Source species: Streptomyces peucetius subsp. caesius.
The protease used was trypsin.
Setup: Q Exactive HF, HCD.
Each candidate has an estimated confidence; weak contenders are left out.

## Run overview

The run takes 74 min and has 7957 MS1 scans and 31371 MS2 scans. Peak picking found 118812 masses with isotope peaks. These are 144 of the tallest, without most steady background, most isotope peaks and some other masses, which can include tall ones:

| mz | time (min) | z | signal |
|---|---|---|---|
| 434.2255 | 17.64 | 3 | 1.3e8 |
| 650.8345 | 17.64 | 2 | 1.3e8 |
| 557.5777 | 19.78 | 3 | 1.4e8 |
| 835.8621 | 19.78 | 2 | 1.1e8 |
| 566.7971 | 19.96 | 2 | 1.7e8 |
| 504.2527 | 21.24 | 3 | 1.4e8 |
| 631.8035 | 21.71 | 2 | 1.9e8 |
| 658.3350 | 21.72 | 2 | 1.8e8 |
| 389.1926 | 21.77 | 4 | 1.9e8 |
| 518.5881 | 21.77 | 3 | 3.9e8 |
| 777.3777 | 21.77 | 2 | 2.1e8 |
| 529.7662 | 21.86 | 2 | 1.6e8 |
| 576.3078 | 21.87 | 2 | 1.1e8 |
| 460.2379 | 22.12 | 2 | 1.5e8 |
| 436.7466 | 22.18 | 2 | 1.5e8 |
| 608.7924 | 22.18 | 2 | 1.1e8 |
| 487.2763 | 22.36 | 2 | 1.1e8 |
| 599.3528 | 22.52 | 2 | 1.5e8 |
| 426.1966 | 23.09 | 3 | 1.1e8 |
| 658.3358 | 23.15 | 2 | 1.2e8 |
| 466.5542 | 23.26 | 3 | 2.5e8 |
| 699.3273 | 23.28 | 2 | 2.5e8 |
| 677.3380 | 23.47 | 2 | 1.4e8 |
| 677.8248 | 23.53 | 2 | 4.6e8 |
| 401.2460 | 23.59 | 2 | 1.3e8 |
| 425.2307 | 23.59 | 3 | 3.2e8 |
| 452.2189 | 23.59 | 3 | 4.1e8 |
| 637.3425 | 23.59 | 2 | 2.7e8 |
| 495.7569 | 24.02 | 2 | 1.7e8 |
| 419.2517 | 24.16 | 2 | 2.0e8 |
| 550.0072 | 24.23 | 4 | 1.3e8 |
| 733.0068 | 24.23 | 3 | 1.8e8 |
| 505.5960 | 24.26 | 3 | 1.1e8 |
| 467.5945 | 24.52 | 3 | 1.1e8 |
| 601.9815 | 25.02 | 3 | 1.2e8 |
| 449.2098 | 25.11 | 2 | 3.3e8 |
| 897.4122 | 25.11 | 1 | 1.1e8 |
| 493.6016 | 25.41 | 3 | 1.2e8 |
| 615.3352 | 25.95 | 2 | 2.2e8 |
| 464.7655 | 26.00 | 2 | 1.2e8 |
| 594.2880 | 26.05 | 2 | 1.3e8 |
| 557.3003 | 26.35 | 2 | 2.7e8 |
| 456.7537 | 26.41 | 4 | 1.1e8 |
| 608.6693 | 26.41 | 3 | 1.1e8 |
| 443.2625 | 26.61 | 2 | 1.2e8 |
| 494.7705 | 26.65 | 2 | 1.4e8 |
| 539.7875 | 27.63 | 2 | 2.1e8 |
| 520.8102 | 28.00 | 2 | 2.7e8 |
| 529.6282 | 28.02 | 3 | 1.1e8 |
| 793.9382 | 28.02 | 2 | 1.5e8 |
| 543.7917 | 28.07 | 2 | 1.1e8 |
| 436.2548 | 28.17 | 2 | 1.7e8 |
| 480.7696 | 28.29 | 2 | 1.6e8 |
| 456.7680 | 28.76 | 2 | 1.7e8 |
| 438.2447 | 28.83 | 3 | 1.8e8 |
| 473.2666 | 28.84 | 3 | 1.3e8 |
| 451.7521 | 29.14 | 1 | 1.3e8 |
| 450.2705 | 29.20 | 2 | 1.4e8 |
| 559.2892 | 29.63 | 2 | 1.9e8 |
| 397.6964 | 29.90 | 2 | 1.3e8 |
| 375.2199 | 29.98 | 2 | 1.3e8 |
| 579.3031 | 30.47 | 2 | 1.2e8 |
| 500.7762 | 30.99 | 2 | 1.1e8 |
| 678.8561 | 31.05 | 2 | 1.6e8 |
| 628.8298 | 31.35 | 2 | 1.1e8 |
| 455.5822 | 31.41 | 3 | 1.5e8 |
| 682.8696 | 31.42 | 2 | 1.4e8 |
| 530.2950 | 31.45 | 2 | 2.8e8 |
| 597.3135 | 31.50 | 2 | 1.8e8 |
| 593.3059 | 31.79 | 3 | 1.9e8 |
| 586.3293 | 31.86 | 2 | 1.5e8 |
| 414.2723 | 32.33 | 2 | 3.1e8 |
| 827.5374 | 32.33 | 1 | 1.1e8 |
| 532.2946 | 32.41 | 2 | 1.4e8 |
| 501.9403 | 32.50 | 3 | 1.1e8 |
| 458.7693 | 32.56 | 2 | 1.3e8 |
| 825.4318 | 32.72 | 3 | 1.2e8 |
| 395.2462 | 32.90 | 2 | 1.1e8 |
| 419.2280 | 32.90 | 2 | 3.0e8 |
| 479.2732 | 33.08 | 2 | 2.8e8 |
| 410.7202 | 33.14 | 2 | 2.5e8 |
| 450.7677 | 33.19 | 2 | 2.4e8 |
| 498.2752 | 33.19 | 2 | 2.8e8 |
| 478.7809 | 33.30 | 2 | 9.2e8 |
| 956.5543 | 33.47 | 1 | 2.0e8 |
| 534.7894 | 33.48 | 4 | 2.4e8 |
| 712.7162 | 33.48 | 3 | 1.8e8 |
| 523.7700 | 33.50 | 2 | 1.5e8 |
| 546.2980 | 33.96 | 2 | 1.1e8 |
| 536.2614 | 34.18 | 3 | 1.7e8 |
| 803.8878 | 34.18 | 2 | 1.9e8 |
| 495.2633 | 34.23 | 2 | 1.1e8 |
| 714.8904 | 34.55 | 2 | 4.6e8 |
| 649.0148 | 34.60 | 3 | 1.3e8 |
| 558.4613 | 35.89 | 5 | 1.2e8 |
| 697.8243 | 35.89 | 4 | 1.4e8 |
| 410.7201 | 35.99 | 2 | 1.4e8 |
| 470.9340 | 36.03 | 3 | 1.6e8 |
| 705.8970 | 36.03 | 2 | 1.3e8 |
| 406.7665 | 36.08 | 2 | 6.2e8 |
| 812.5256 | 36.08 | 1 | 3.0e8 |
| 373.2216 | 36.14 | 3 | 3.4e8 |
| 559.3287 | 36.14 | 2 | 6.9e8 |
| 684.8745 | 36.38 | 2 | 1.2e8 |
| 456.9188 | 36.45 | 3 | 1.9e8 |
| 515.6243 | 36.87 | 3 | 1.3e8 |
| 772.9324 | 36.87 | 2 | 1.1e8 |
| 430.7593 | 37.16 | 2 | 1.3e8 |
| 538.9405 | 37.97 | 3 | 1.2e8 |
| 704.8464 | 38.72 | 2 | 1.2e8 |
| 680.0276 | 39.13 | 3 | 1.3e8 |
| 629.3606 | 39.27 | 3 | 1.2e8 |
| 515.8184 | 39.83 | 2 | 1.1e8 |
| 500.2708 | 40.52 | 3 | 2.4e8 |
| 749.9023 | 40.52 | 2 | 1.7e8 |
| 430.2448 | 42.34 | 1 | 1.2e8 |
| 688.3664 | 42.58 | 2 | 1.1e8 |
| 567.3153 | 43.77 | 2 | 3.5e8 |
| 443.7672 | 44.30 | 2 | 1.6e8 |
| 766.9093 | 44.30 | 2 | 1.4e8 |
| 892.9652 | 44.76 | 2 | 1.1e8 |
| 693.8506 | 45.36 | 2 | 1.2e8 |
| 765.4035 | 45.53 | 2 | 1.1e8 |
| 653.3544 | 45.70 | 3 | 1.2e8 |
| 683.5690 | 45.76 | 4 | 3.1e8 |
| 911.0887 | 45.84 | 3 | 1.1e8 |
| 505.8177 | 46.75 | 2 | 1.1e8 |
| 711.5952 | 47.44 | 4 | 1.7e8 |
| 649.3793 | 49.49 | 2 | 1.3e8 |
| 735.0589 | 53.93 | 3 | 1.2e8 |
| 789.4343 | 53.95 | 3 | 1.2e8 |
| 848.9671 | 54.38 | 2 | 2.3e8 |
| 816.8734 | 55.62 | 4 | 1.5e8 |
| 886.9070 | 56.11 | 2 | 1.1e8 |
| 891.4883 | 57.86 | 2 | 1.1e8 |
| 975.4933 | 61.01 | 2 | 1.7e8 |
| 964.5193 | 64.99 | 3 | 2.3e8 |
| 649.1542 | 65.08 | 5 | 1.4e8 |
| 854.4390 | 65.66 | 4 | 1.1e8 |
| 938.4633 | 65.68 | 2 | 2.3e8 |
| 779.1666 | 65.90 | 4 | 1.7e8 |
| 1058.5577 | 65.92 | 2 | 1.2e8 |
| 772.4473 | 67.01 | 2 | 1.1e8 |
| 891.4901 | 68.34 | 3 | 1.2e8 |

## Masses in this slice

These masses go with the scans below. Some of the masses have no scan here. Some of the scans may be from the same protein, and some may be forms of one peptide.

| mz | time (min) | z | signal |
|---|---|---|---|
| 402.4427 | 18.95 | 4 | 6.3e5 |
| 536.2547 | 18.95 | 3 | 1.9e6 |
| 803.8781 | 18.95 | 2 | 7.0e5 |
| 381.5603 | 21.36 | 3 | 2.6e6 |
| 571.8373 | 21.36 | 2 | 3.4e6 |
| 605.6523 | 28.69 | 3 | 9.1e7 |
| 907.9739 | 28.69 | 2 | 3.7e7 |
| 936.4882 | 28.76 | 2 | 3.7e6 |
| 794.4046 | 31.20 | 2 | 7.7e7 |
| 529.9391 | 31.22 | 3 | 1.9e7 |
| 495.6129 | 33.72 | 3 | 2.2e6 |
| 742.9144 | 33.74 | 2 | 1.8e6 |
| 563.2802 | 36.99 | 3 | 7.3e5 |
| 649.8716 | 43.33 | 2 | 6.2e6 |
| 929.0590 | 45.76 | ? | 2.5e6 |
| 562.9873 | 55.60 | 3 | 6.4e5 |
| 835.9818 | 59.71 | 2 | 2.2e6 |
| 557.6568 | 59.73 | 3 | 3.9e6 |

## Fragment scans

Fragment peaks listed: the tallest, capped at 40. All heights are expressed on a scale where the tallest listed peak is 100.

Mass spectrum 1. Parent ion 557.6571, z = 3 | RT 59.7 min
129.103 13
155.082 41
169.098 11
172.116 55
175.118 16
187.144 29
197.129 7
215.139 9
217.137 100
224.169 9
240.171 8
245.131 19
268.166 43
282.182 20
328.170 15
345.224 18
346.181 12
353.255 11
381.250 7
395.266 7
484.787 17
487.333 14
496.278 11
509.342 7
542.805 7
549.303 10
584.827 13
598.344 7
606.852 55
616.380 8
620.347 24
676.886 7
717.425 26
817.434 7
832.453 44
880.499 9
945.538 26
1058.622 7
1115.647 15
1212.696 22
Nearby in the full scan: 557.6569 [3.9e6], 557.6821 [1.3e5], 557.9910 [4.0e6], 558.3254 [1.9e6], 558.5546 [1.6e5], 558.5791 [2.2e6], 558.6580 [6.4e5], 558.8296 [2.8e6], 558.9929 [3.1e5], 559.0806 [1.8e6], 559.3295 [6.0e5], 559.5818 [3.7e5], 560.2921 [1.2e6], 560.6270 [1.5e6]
ID: MITLPGLLDTEAIRK
Posterior probability: 99%
Fragment matches:
m/z 129.103: y1-H2O+
m/z 155.082: int. PG
m/z 187.144: int. IT-CO
m/z 197.129: int. IT-H2O
m/z 215.139: int. IT
m/z 217.137: a2+
m/z 245.131: b2+
m/z 268.166: int. LPG
m/z 328.170: b3-H2O+
m/z 346.181: b3+
m/z 381.250: int. LPGL
m/z 487.333: y4+
m/z 496.278: int. PGLLD
m/z 598.344: y11-NH3++
m/z 606.852: y11++
m/z 616.380: y5+
m/z 717.425: y6+
m/z 832.453: y7+
m/z 945.538: y8+
m/z 1058.622: y9+
m/z 1115.647: y10+
m/z 1212.696: y11+

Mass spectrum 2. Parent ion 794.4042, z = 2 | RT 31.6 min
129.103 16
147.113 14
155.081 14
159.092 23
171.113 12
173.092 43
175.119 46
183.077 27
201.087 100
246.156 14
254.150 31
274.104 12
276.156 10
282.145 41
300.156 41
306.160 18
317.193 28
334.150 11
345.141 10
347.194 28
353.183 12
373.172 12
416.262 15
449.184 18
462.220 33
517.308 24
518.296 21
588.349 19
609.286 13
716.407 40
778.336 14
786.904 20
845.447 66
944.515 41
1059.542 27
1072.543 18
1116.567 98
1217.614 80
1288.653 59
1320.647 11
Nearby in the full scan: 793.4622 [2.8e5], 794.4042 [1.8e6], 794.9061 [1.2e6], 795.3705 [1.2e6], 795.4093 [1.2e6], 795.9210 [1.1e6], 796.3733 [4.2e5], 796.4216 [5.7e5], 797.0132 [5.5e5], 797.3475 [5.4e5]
ID: EAVATGDVEQATVAAR
Posterior probability: 99%
From: Small ribosomal subunit protein bS20 (rpsT, A0ABY6I7W6)
Fragment matches:
m/z 171.113: int. AV
m/z 173.092: a2+
m/z 175.119: y1+
m/z 183.077: b2-H2O+
m/z 201.087: b2+
m/z 246.156: y2+
m/z 274.104: int. TGD
m/z 282.145: b3-H2O+
m/z 300.156: b3+
m/z 317.193: y3+
m/z 345.141: int. ATGD
m/z 353.183: b4-H2O+
m/z 373.172: int. TGDV
m/z 416.262: y4+
m/z 517.308: y5+
m/z 588.349: y6+
m/z 716.407: y7+
m/z 845.447: y8+
m/z 944.515: y9+
m/z 1059.542: y10+
m/z 1116.567: y11+
m/z 1217.614: y12+
m/z 1288.653: y13+

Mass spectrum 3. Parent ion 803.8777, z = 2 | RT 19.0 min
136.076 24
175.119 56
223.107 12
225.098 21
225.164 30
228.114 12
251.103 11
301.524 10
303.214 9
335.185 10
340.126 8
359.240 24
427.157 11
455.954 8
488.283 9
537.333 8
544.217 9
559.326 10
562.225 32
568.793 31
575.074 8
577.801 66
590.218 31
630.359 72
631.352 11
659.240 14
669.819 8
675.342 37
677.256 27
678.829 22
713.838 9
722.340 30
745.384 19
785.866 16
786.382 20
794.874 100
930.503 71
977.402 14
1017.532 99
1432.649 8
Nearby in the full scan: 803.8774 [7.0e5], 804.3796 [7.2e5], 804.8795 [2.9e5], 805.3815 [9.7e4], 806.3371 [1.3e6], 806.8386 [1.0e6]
ID: YSSDHSKGDAAELAR
Posterior probability: 99%
Fragment matches:
m/z 136.076: Imm-Y
m/z 175.119: y1+
m/z 223.107: a2+
m/z 225.098: int. HS
m/z 251.103: b2+
m/z 340.126: int. SDH
m/z 359.240: y3+
m/z 427.157: int. SSDH
m/z 488.283: y4+
m/z 559.326: y5+
m/z 562.225: a5+
m/z 568.793: y11-H2O++
m/z 577.801: y11++
m/z 590.218: b5+
m/z 630.359: y6+
m/z 659.240: b6-H2O+
m/z 669.819: y13-H2O++
m/z 677.256: b6+
m/z 678.829: y13++
m/z 713.838: y14-NH3++
m/z 722.340: y14++
m/z 745.384: y7+
m/z 794.874: precursor-H2O++
m/z 930.503: y9+
m/z 977.402: b9+
m/z 1017.532: y10+
m/z 1432.649: b14+

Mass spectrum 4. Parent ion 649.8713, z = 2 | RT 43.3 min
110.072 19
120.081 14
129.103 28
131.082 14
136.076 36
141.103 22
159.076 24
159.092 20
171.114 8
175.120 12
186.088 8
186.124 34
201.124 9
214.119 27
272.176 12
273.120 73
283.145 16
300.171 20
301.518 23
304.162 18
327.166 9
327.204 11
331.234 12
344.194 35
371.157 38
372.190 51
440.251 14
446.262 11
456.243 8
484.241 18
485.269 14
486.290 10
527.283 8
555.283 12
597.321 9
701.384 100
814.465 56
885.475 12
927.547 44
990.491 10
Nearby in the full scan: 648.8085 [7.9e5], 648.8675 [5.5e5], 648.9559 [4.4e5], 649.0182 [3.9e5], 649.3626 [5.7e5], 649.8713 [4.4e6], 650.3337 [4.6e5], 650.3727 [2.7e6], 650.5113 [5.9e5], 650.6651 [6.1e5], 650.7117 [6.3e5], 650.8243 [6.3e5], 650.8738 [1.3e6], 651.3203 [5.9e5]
ID: SANVILPSADLAK
Posterior probability: 99%
From: Aldehyde dehydrogenase family protein (OGH68_07245, A0ABY6I2S5)
Fragment matches:
m/z 129.103: y1-H2O+
m/z 131.082: a2+
m/z 159.076: b2+
m/z 186.088: int. AN
m/z 186.124: int. NV-CO
m/z 201.124: y2-NH3+
m/z 214.119: int. NV
m/z 273.120: b3+
m/z 327.204: int. NVI
m/z 331.234: y3+
m/z 344.194: a4+
m/z 371.157: int. PSAD
m/z 372.190: b4+
m/z 446.262: y4+
m/z 484.241: int. PSADL
m/z 485.269: b5+
m/z 701.384: y7+
m/z 814.465: y8+
m/z 927.547: y9+

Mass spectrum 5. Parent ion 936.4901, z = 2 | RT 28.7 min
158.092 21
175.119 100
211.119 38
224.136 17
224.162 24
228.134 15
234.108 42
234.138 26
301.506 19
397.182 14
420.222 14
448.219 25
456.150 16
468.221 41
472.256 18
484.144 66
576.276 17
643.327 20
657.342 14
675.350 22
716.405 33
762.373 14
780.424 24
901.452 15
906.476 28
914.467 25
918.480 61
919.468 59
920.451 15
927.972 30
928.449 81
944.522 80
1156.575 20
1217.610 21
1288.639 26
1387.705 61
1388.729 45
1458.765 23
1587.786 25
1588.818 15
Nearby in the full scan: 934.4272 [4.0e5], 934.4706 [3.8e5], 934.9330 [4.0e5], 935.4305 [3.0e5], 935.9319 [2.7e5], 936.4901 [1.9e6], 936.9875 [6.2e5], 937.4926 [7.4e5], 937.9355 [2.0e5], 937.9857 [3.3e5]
ID: ARE[+57.0215]AVATGDVEQATVAAR
Posterior probability: 20%
Alternative assignments: [+57.0215]-AREAVATGDVEQATVAAR (20%)
From: Small ribosomal subunit protein bS20 (rpsT, A0ABY6I7W6), if the peptide is right
Fragment matches for the first candidate:
m/z 158.092: y1-NH3+
m/z 175.119: y1+
m/z 211.119: b2-NH3+
m/z 397.182: b3-NH3+
m/z 468.221: b4-NH3+
m/z 716.405: y7+
m/z 927.972: precursor-NH3++
m/z 928.449: b9+
m/z 944.522: y9+
m/z 1156.575: b11+
m/z 1217.610: y12+
m/z 1288.639: y13+
m/z 1387.705: y14+
m/z 1458.765: y15+

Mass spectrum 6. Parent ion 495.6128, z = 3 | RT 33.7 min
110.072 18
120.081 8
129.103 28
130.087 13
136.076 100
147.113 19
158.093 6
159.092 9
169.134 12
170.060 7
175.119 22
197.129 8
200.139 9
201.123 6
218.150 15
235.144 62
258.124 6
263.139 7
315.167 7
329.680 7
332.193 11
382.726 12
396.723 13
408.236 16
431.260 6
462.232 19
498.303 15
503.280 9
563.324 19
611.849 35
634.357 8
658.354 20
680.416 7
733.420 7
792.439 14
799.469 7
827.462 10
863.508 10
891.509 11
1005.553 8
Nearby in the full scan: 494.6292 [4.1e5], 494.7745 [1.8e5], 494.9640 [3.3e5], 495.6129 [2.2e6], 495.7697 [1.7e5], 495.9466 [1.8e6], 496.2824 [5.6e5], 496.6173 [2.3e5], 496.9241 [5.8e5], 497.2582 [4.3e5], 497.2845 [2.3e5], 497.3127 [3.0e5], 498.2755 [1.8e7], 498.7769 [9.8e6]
ID: YVPGDRVGPLVNAK
Posterior probability: 90%
From: Aldehyde dehydrogenase family protein (OGH68_07245, A0ABY6I2S5)
Fragment matches:
m/z 129.103: y1-H2O+
m/z 130.087: y1-NH3+
m/z 136.076: Imm-Y
m/z 147.113: y1+
m/z 169.134: int. VP-CO
m/z 197.129: int. VP
m/z 200.139: y2-H2O+
m/z 201.123: y2-NH3+
m/z 218.150: y2+
m/z 235.144: a2+
m/z 263.139: b2+
m/z 315.167: y3-NH3+
m/z 332.193: y3+
m/z 408.236: y12+++
m/z 431.260: y4+
m/z 563.324: y11++
m/z 611.849: y12++

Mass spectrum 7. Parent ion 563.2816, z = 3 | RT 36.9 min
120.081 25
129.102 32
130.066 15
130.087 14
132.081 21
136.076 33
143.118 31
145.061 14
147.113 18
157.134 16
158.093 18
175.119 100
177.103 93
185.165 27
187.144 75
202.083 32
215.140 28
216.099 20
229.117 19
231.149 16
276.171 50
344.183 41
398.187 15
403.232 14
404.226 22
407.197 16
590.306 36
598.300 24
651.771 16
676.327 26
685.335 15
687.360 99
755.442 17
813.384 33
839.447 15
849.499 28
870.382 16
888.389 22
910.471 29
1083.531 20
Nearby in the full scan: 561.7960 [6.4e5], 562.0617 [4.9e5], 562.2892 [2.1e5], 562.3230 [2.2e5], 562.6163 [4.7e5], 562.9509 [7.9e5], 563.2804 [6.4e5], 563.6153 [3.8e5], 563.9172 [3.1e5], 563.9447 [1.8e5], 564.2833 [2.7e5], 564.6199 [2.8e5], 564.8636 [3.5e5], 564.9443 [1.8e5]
ID: M[+15.9949]TAHISSSGIPWQTR
Posterior probability: 90%
Fragment matches:
m/z 158.093: y1-NH3+
m/z 175.119: y1+
m/z 276.171: y2+
m/z 344.183: y5++
m/z 404.226: y3+
m/z 590.306: y4+
m/z 687.360: y5+
m/z 839.447: y7-H2O+
m/z 870.382: b9-H2O+
m/z 888.389: b9+

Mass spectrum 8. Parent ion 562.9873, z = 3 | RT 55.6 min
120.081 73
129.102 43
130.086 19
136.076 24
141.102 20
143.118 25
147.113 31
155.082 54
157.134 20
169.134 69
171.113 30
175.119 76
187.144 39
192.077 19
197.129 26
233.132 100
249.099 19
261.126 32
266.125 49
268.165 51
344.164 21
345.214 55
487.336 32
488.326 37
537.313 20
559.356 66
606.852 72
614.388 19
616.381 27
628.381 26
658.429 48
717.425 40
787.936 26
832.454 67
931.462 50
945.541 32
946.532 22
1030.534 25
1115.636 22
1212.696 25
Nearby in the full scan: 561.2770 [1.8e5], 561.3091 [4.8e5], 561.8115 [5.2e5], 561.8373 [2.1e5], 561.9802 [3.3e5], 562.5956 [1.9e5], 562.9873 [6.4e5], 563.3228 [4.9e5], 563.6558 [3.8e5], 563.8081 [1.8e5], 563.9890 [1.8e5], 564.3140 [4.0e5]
Against scan 1, the neutral mass is about 15.99 Da heavier. The peaks in common include that scan's y4+, y5+, y6+, y7+, y8+, y10+, y11+ and y11++. Moved by the same mass: scan 1's b2+ to 261.126.
ID: M[+15.9949]ITLPGLLDTEAIRK
Posterior probability: 99%
Fragment matches:
m/z 129.102: y1-H2O+
m/z 130.086: y1-NH3+
m/z 147.113: y1+
m/z 197.129: b2-CH4SO+
m/z 233.132: a2+
m/z 261.126: b2+
m/z 268.165: int. LPG
m/z 344.164: b3-H2O+
m/z 487.336: y4+
m/z 606.852: y11++
m/z 616.381: y5+
m/z 717.425: y6+
m/z 832.454: y7+
m/z 945.541: y8+
m/z 1115.636: y10+
m/z 1212.696: y11+

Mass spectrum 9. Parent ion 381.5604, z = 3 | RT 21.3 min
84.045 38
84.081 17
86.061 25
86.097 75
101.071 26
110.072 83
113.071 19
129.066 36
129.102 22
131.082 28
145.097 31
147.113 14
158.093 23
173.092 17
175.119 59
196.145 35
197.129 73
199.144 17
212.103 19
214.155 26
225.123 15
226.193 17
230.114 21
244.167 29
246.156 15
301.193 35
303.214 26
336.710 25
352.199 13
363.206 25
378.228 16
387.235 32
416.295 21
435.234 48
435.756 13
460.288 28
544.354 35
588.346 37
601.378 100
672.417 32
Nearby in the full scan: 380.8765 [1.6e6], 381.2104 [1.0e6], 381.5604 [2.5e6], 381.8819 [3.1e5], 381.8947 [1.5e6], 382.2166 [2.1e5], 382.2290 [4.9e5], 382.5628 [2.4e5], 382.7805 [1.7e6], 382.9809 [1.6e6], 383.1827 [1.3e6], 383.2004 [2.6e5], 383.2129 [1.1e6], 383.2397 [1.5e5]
ID: QIGATAGGAIKR
Posterior probability: 98%
From: Aldehyde dehydrogenase family protein (OGH68_07245, A0ABY6I2S5)
Fragment matches:
m/z 84.045: Imm-Q-NH3
m/z 84.081: Imm-K-NH3
m/z 86.097: Imm-L/I
m/z 101.071: a1+
m/z 129.066: int. GA
m/z 145.097: int. AT-CO
m/z 158.093: y1-NH3+
m/z 173.092: int. AT
m/z 175.119: y1+
m/z 212.103: int. GAT-H2O
m/z 214.155: a2+
m/z 225.123: b2-NH3+
m/z 230.114: int. GAT
m/z 244.167: y4++
m/z 301.193: y6++
m/z 303.214: y2+
m/z 336.710: y7++
m/z 352.199: b4-H2O+
m/z 378.228: y8-H2O++
m/z 387.235: y8++
m/z 416.295: y3+
m/z 544.354: y5+
m/z 601.378: y6+
m/z 672.417: y7+

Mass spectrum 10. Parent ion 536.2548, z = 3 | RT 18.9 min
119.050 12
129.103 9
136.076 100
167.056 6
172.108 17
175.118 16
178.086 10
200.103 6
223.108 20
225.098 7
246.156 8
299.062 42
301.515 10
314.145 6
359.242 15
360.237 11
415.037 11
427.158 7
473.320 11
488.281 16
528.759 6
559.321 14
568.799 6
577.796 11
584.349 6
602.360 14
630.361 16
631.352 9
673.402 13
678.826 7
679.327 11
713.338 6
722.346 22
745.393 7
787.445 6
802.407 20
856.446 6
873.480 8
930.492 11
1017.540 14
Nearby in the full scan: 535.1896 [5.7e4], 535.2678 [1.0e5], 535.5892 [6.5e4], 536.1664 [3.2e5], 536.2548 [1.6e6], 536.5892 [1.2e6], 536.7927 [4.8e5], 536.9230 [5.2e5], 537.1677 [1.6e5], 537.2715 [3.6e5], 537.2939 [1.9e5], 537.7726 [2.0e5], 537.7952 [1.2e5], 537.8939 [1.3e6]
The same neutral mass as scan 3, at another charge and at about the same time. Recurring here: that scan's y5+, y6+, y7+, y9+, y10+, y11++, y13++ and y14++.
ID: YSSDHSKGDAAELAR
Posterior probability: 99%
Fragment matches:
m/z 136.076: Imm-Y
m/z 175.118: y1+
m/z 223.108: a2+
m/z 225.098: int. HS
m/z 246.156: y2+
m/z 359.242: y3+
m/z 427.158: int. SSDH
m/z 488.281: y4+
m/z 559.321: y5+
m/z 568.799: y11-H2O++
m/z 577.796: y11++
m/z 630.361: y6+
m/z 678.826: y13++
m/z 713.338: y14-H2O++
m/z 722.346: y14++
m/z 745.393: y7+
m/z 802.407: y8+
m/z 930.492: y9+
m/z 1017.540: y10+

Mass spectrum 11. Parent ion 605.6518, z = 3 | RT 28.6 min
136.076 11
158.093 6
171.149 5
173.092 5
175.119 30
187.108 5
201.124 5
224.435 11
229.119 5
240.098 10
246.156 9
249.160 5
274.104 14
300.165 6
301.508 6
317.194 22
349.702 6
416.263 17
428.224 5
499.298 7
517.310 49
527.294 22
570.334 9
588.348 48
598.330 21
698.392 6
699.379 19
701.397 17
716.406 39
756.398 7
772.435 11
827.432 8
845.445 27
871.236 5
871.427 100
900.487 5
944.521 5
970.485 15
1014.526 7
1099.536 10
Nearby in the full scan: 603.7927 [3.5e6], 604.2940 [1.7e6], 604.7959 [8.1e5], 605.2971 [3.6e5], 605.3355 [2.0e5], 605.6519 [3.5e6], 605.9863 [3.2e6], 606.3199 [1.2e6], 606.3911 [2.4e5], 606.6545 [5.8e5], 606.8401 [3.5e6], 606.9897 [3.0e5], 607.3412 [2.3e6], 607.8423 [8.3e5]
Against scan 2, this peptide measures about 227.14 Da heavier. Shared peaks include that scan's y2+, y3+, y4+, y5+, y6+, y7+, y8+ and y9+. Moved by the same mass: scan 2's b2+ to 428.224 (b4+ here), b3+ to 527.294 (b5+ here).
ID: AREAVATGDVEQATVAAR
Posterior probability: 99%
From: Small ribosomal subunit protein bS20 (rpsT, A0ABY6I7W6)
Fragment matches:
m/z 158.093: y1-NH3+
m/z 173.092: int. AT
m/z 175.119: y1+
m/z 201.124: int. TV
m/z 229.119: int. VE
m/z 246.156: y2+
m/z 274.104: int. TGD
m/z 300.165: y3-NH3+
m/z 317.194: y3+
m/z 349.702: y7-H2O++
m/z 416.263: y4+
m/z 428.224: b4+
m/z 499.298: y5-H2O+
m/z 517.310: y5+
m/z 527.294: b5+
m/z 570.334: y6-H2O+
m/z 588.348: y6+
m/z 598.330: b6+
m/z 698.392: y7-H2O+
m/z 699.379: b7+
m/z 716.406: y7+
m/z 756.398: b8+
m/z 827.432: y8-H2O+
m/z 845.445: y8+
m/z 871.427: b9+
m/z 944.521: y9+
m/z 970.485: b10+
m/z 1099.536: b11+

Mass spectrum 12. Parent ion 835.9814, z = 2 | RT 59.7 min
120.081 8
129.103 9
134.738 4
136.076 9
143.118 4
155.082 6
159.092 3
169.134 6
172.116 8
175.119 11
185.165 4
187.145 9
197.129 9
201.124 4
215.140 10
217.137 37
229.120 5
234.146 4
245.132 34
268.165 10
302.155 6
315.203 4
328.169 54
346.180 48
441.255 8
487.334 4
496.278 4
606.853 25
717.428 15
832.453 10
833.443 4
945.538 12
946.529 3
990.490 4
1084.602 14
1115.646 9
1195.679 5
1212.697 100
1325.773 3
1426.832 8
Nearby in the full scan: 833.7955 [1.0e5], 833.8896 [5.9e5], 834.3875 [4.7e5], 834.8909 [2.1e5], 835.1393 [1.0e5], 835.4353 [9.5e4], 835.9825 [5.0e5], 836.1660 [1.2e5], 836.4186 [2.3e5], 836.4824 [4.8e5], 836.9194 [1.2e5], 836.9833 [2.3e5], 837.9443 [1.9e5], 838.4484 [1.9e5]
The same neutral mass as scan 1, at another charge and at about the same time. Recurring here: that scan's b3+, y4+, y6+, y7+, y8+, y10+, y11+ and y11++.
ID: MITLPGLLDTEAIRK
Posterior probability: 99%
Fragment matches:
m/z 129.103: y1-H2O+
m/z 155.082: int. PG
m/z 187.145: int. IT-CO
m/z 197.129: int. IT-H2O
m/z 201.124: int. LD-CO
m/z 215.140: int. IT
m/z 217.137: a2+
m/z 229.120: int. LD
m/z 245.132: b2+
m/z 268.165: int. LPG
m/z 328.169: b3-H2O+
m/z 346.180: b3+
m/z 441.255: b4-H2O+
m/z 487.334: y4+
m/z 496.278: int. PGLLD
m/z 606.853: y11++
m/z 717.428: y6+
m/z 832.453: y7+
m/z 945.538: y8+
m/z 1115.646: y10+
m/z 1195.679: y11-NH3+
m/z 1212.697: y11+
m/z 1325.773: y12+
m/z 1426.832: y13+

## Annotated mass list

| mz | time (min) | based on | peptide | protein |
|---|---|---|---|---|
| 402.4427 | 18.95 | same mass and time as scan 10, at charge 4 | YSSDHSKGDAAELAR | - |
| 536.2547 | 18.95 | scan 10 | YSSDHSKGDAAELAR | - |
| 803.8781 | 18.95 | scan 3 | YSSDHSKGDAAELAR | - |
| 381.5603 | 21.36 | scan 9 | QIGATAGGAIKR | Aldehyde dehydrogenase family protein (A0ABY6I2S5) |
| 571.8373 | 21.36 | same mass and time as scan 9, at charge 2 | QIGATAGGAIKR | Aldehyde dehydrogenase family protein (A0ABY6I2S5) |
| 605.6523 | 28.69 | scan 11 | AREAVATGDVEQATVAAR | rpsT |
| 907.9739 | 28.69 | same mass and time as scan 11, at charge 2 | AREAVATGDVEQATVAAR | rpsT |
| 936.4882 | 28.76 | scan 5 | ARE[+57.0215]AVATGDVEQATVAAR (only a guess) | rpsT, if the peptide is right |
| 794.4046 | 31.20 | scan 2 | EAVATGDVEQATVAAR | rpsT |
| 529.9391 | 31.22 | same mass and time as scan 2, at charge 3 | EAVATGDVEQATVAAR | rpsT |
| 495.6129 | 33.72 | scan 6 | YVPGDRVGPLVNAK | Aldehyde dehydrogenase family protein (A0ABY6I2S5) |
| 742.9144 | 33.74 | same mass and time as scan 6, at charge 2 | YVPGDRVGPLVNAK | Aldehyde dehydrogenase family protein (A0ABY6I2S5) |
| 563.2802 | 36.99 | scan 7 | M[+15.9949]TAHISSSGIPWQTR | - |
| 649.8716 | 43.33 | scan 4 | SANVILPSADLAK | Aldehyde dehydrogenase family protein (A0ABY6I2S5) |
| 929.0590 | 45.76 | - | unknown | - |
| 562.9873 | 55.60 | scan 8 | M[+15.9949]ITLPGLLDTEAIRK | - |
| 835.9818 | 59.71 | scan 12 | MITLPGLLDTEAIRK | - |
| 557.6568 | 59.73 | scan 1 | MITLPGLLDTEAIRK | - |

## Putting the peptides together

- Scans 2 and 11: 2 peptides of Small ribosomal subunit protein bS20 (rpsT, A0ABY6I7W6). These scans cover residues 35-52 of its 88 residues. Scan 5 may belong here too.
- Scans 4, 6 and 9: 3 peptides of Aldehyde dehydrogenase family protein (OGH68_07245, A0ABY6I2S5). These scans cover residues 230-241, 250-262 and 306-319 of its 464 residues.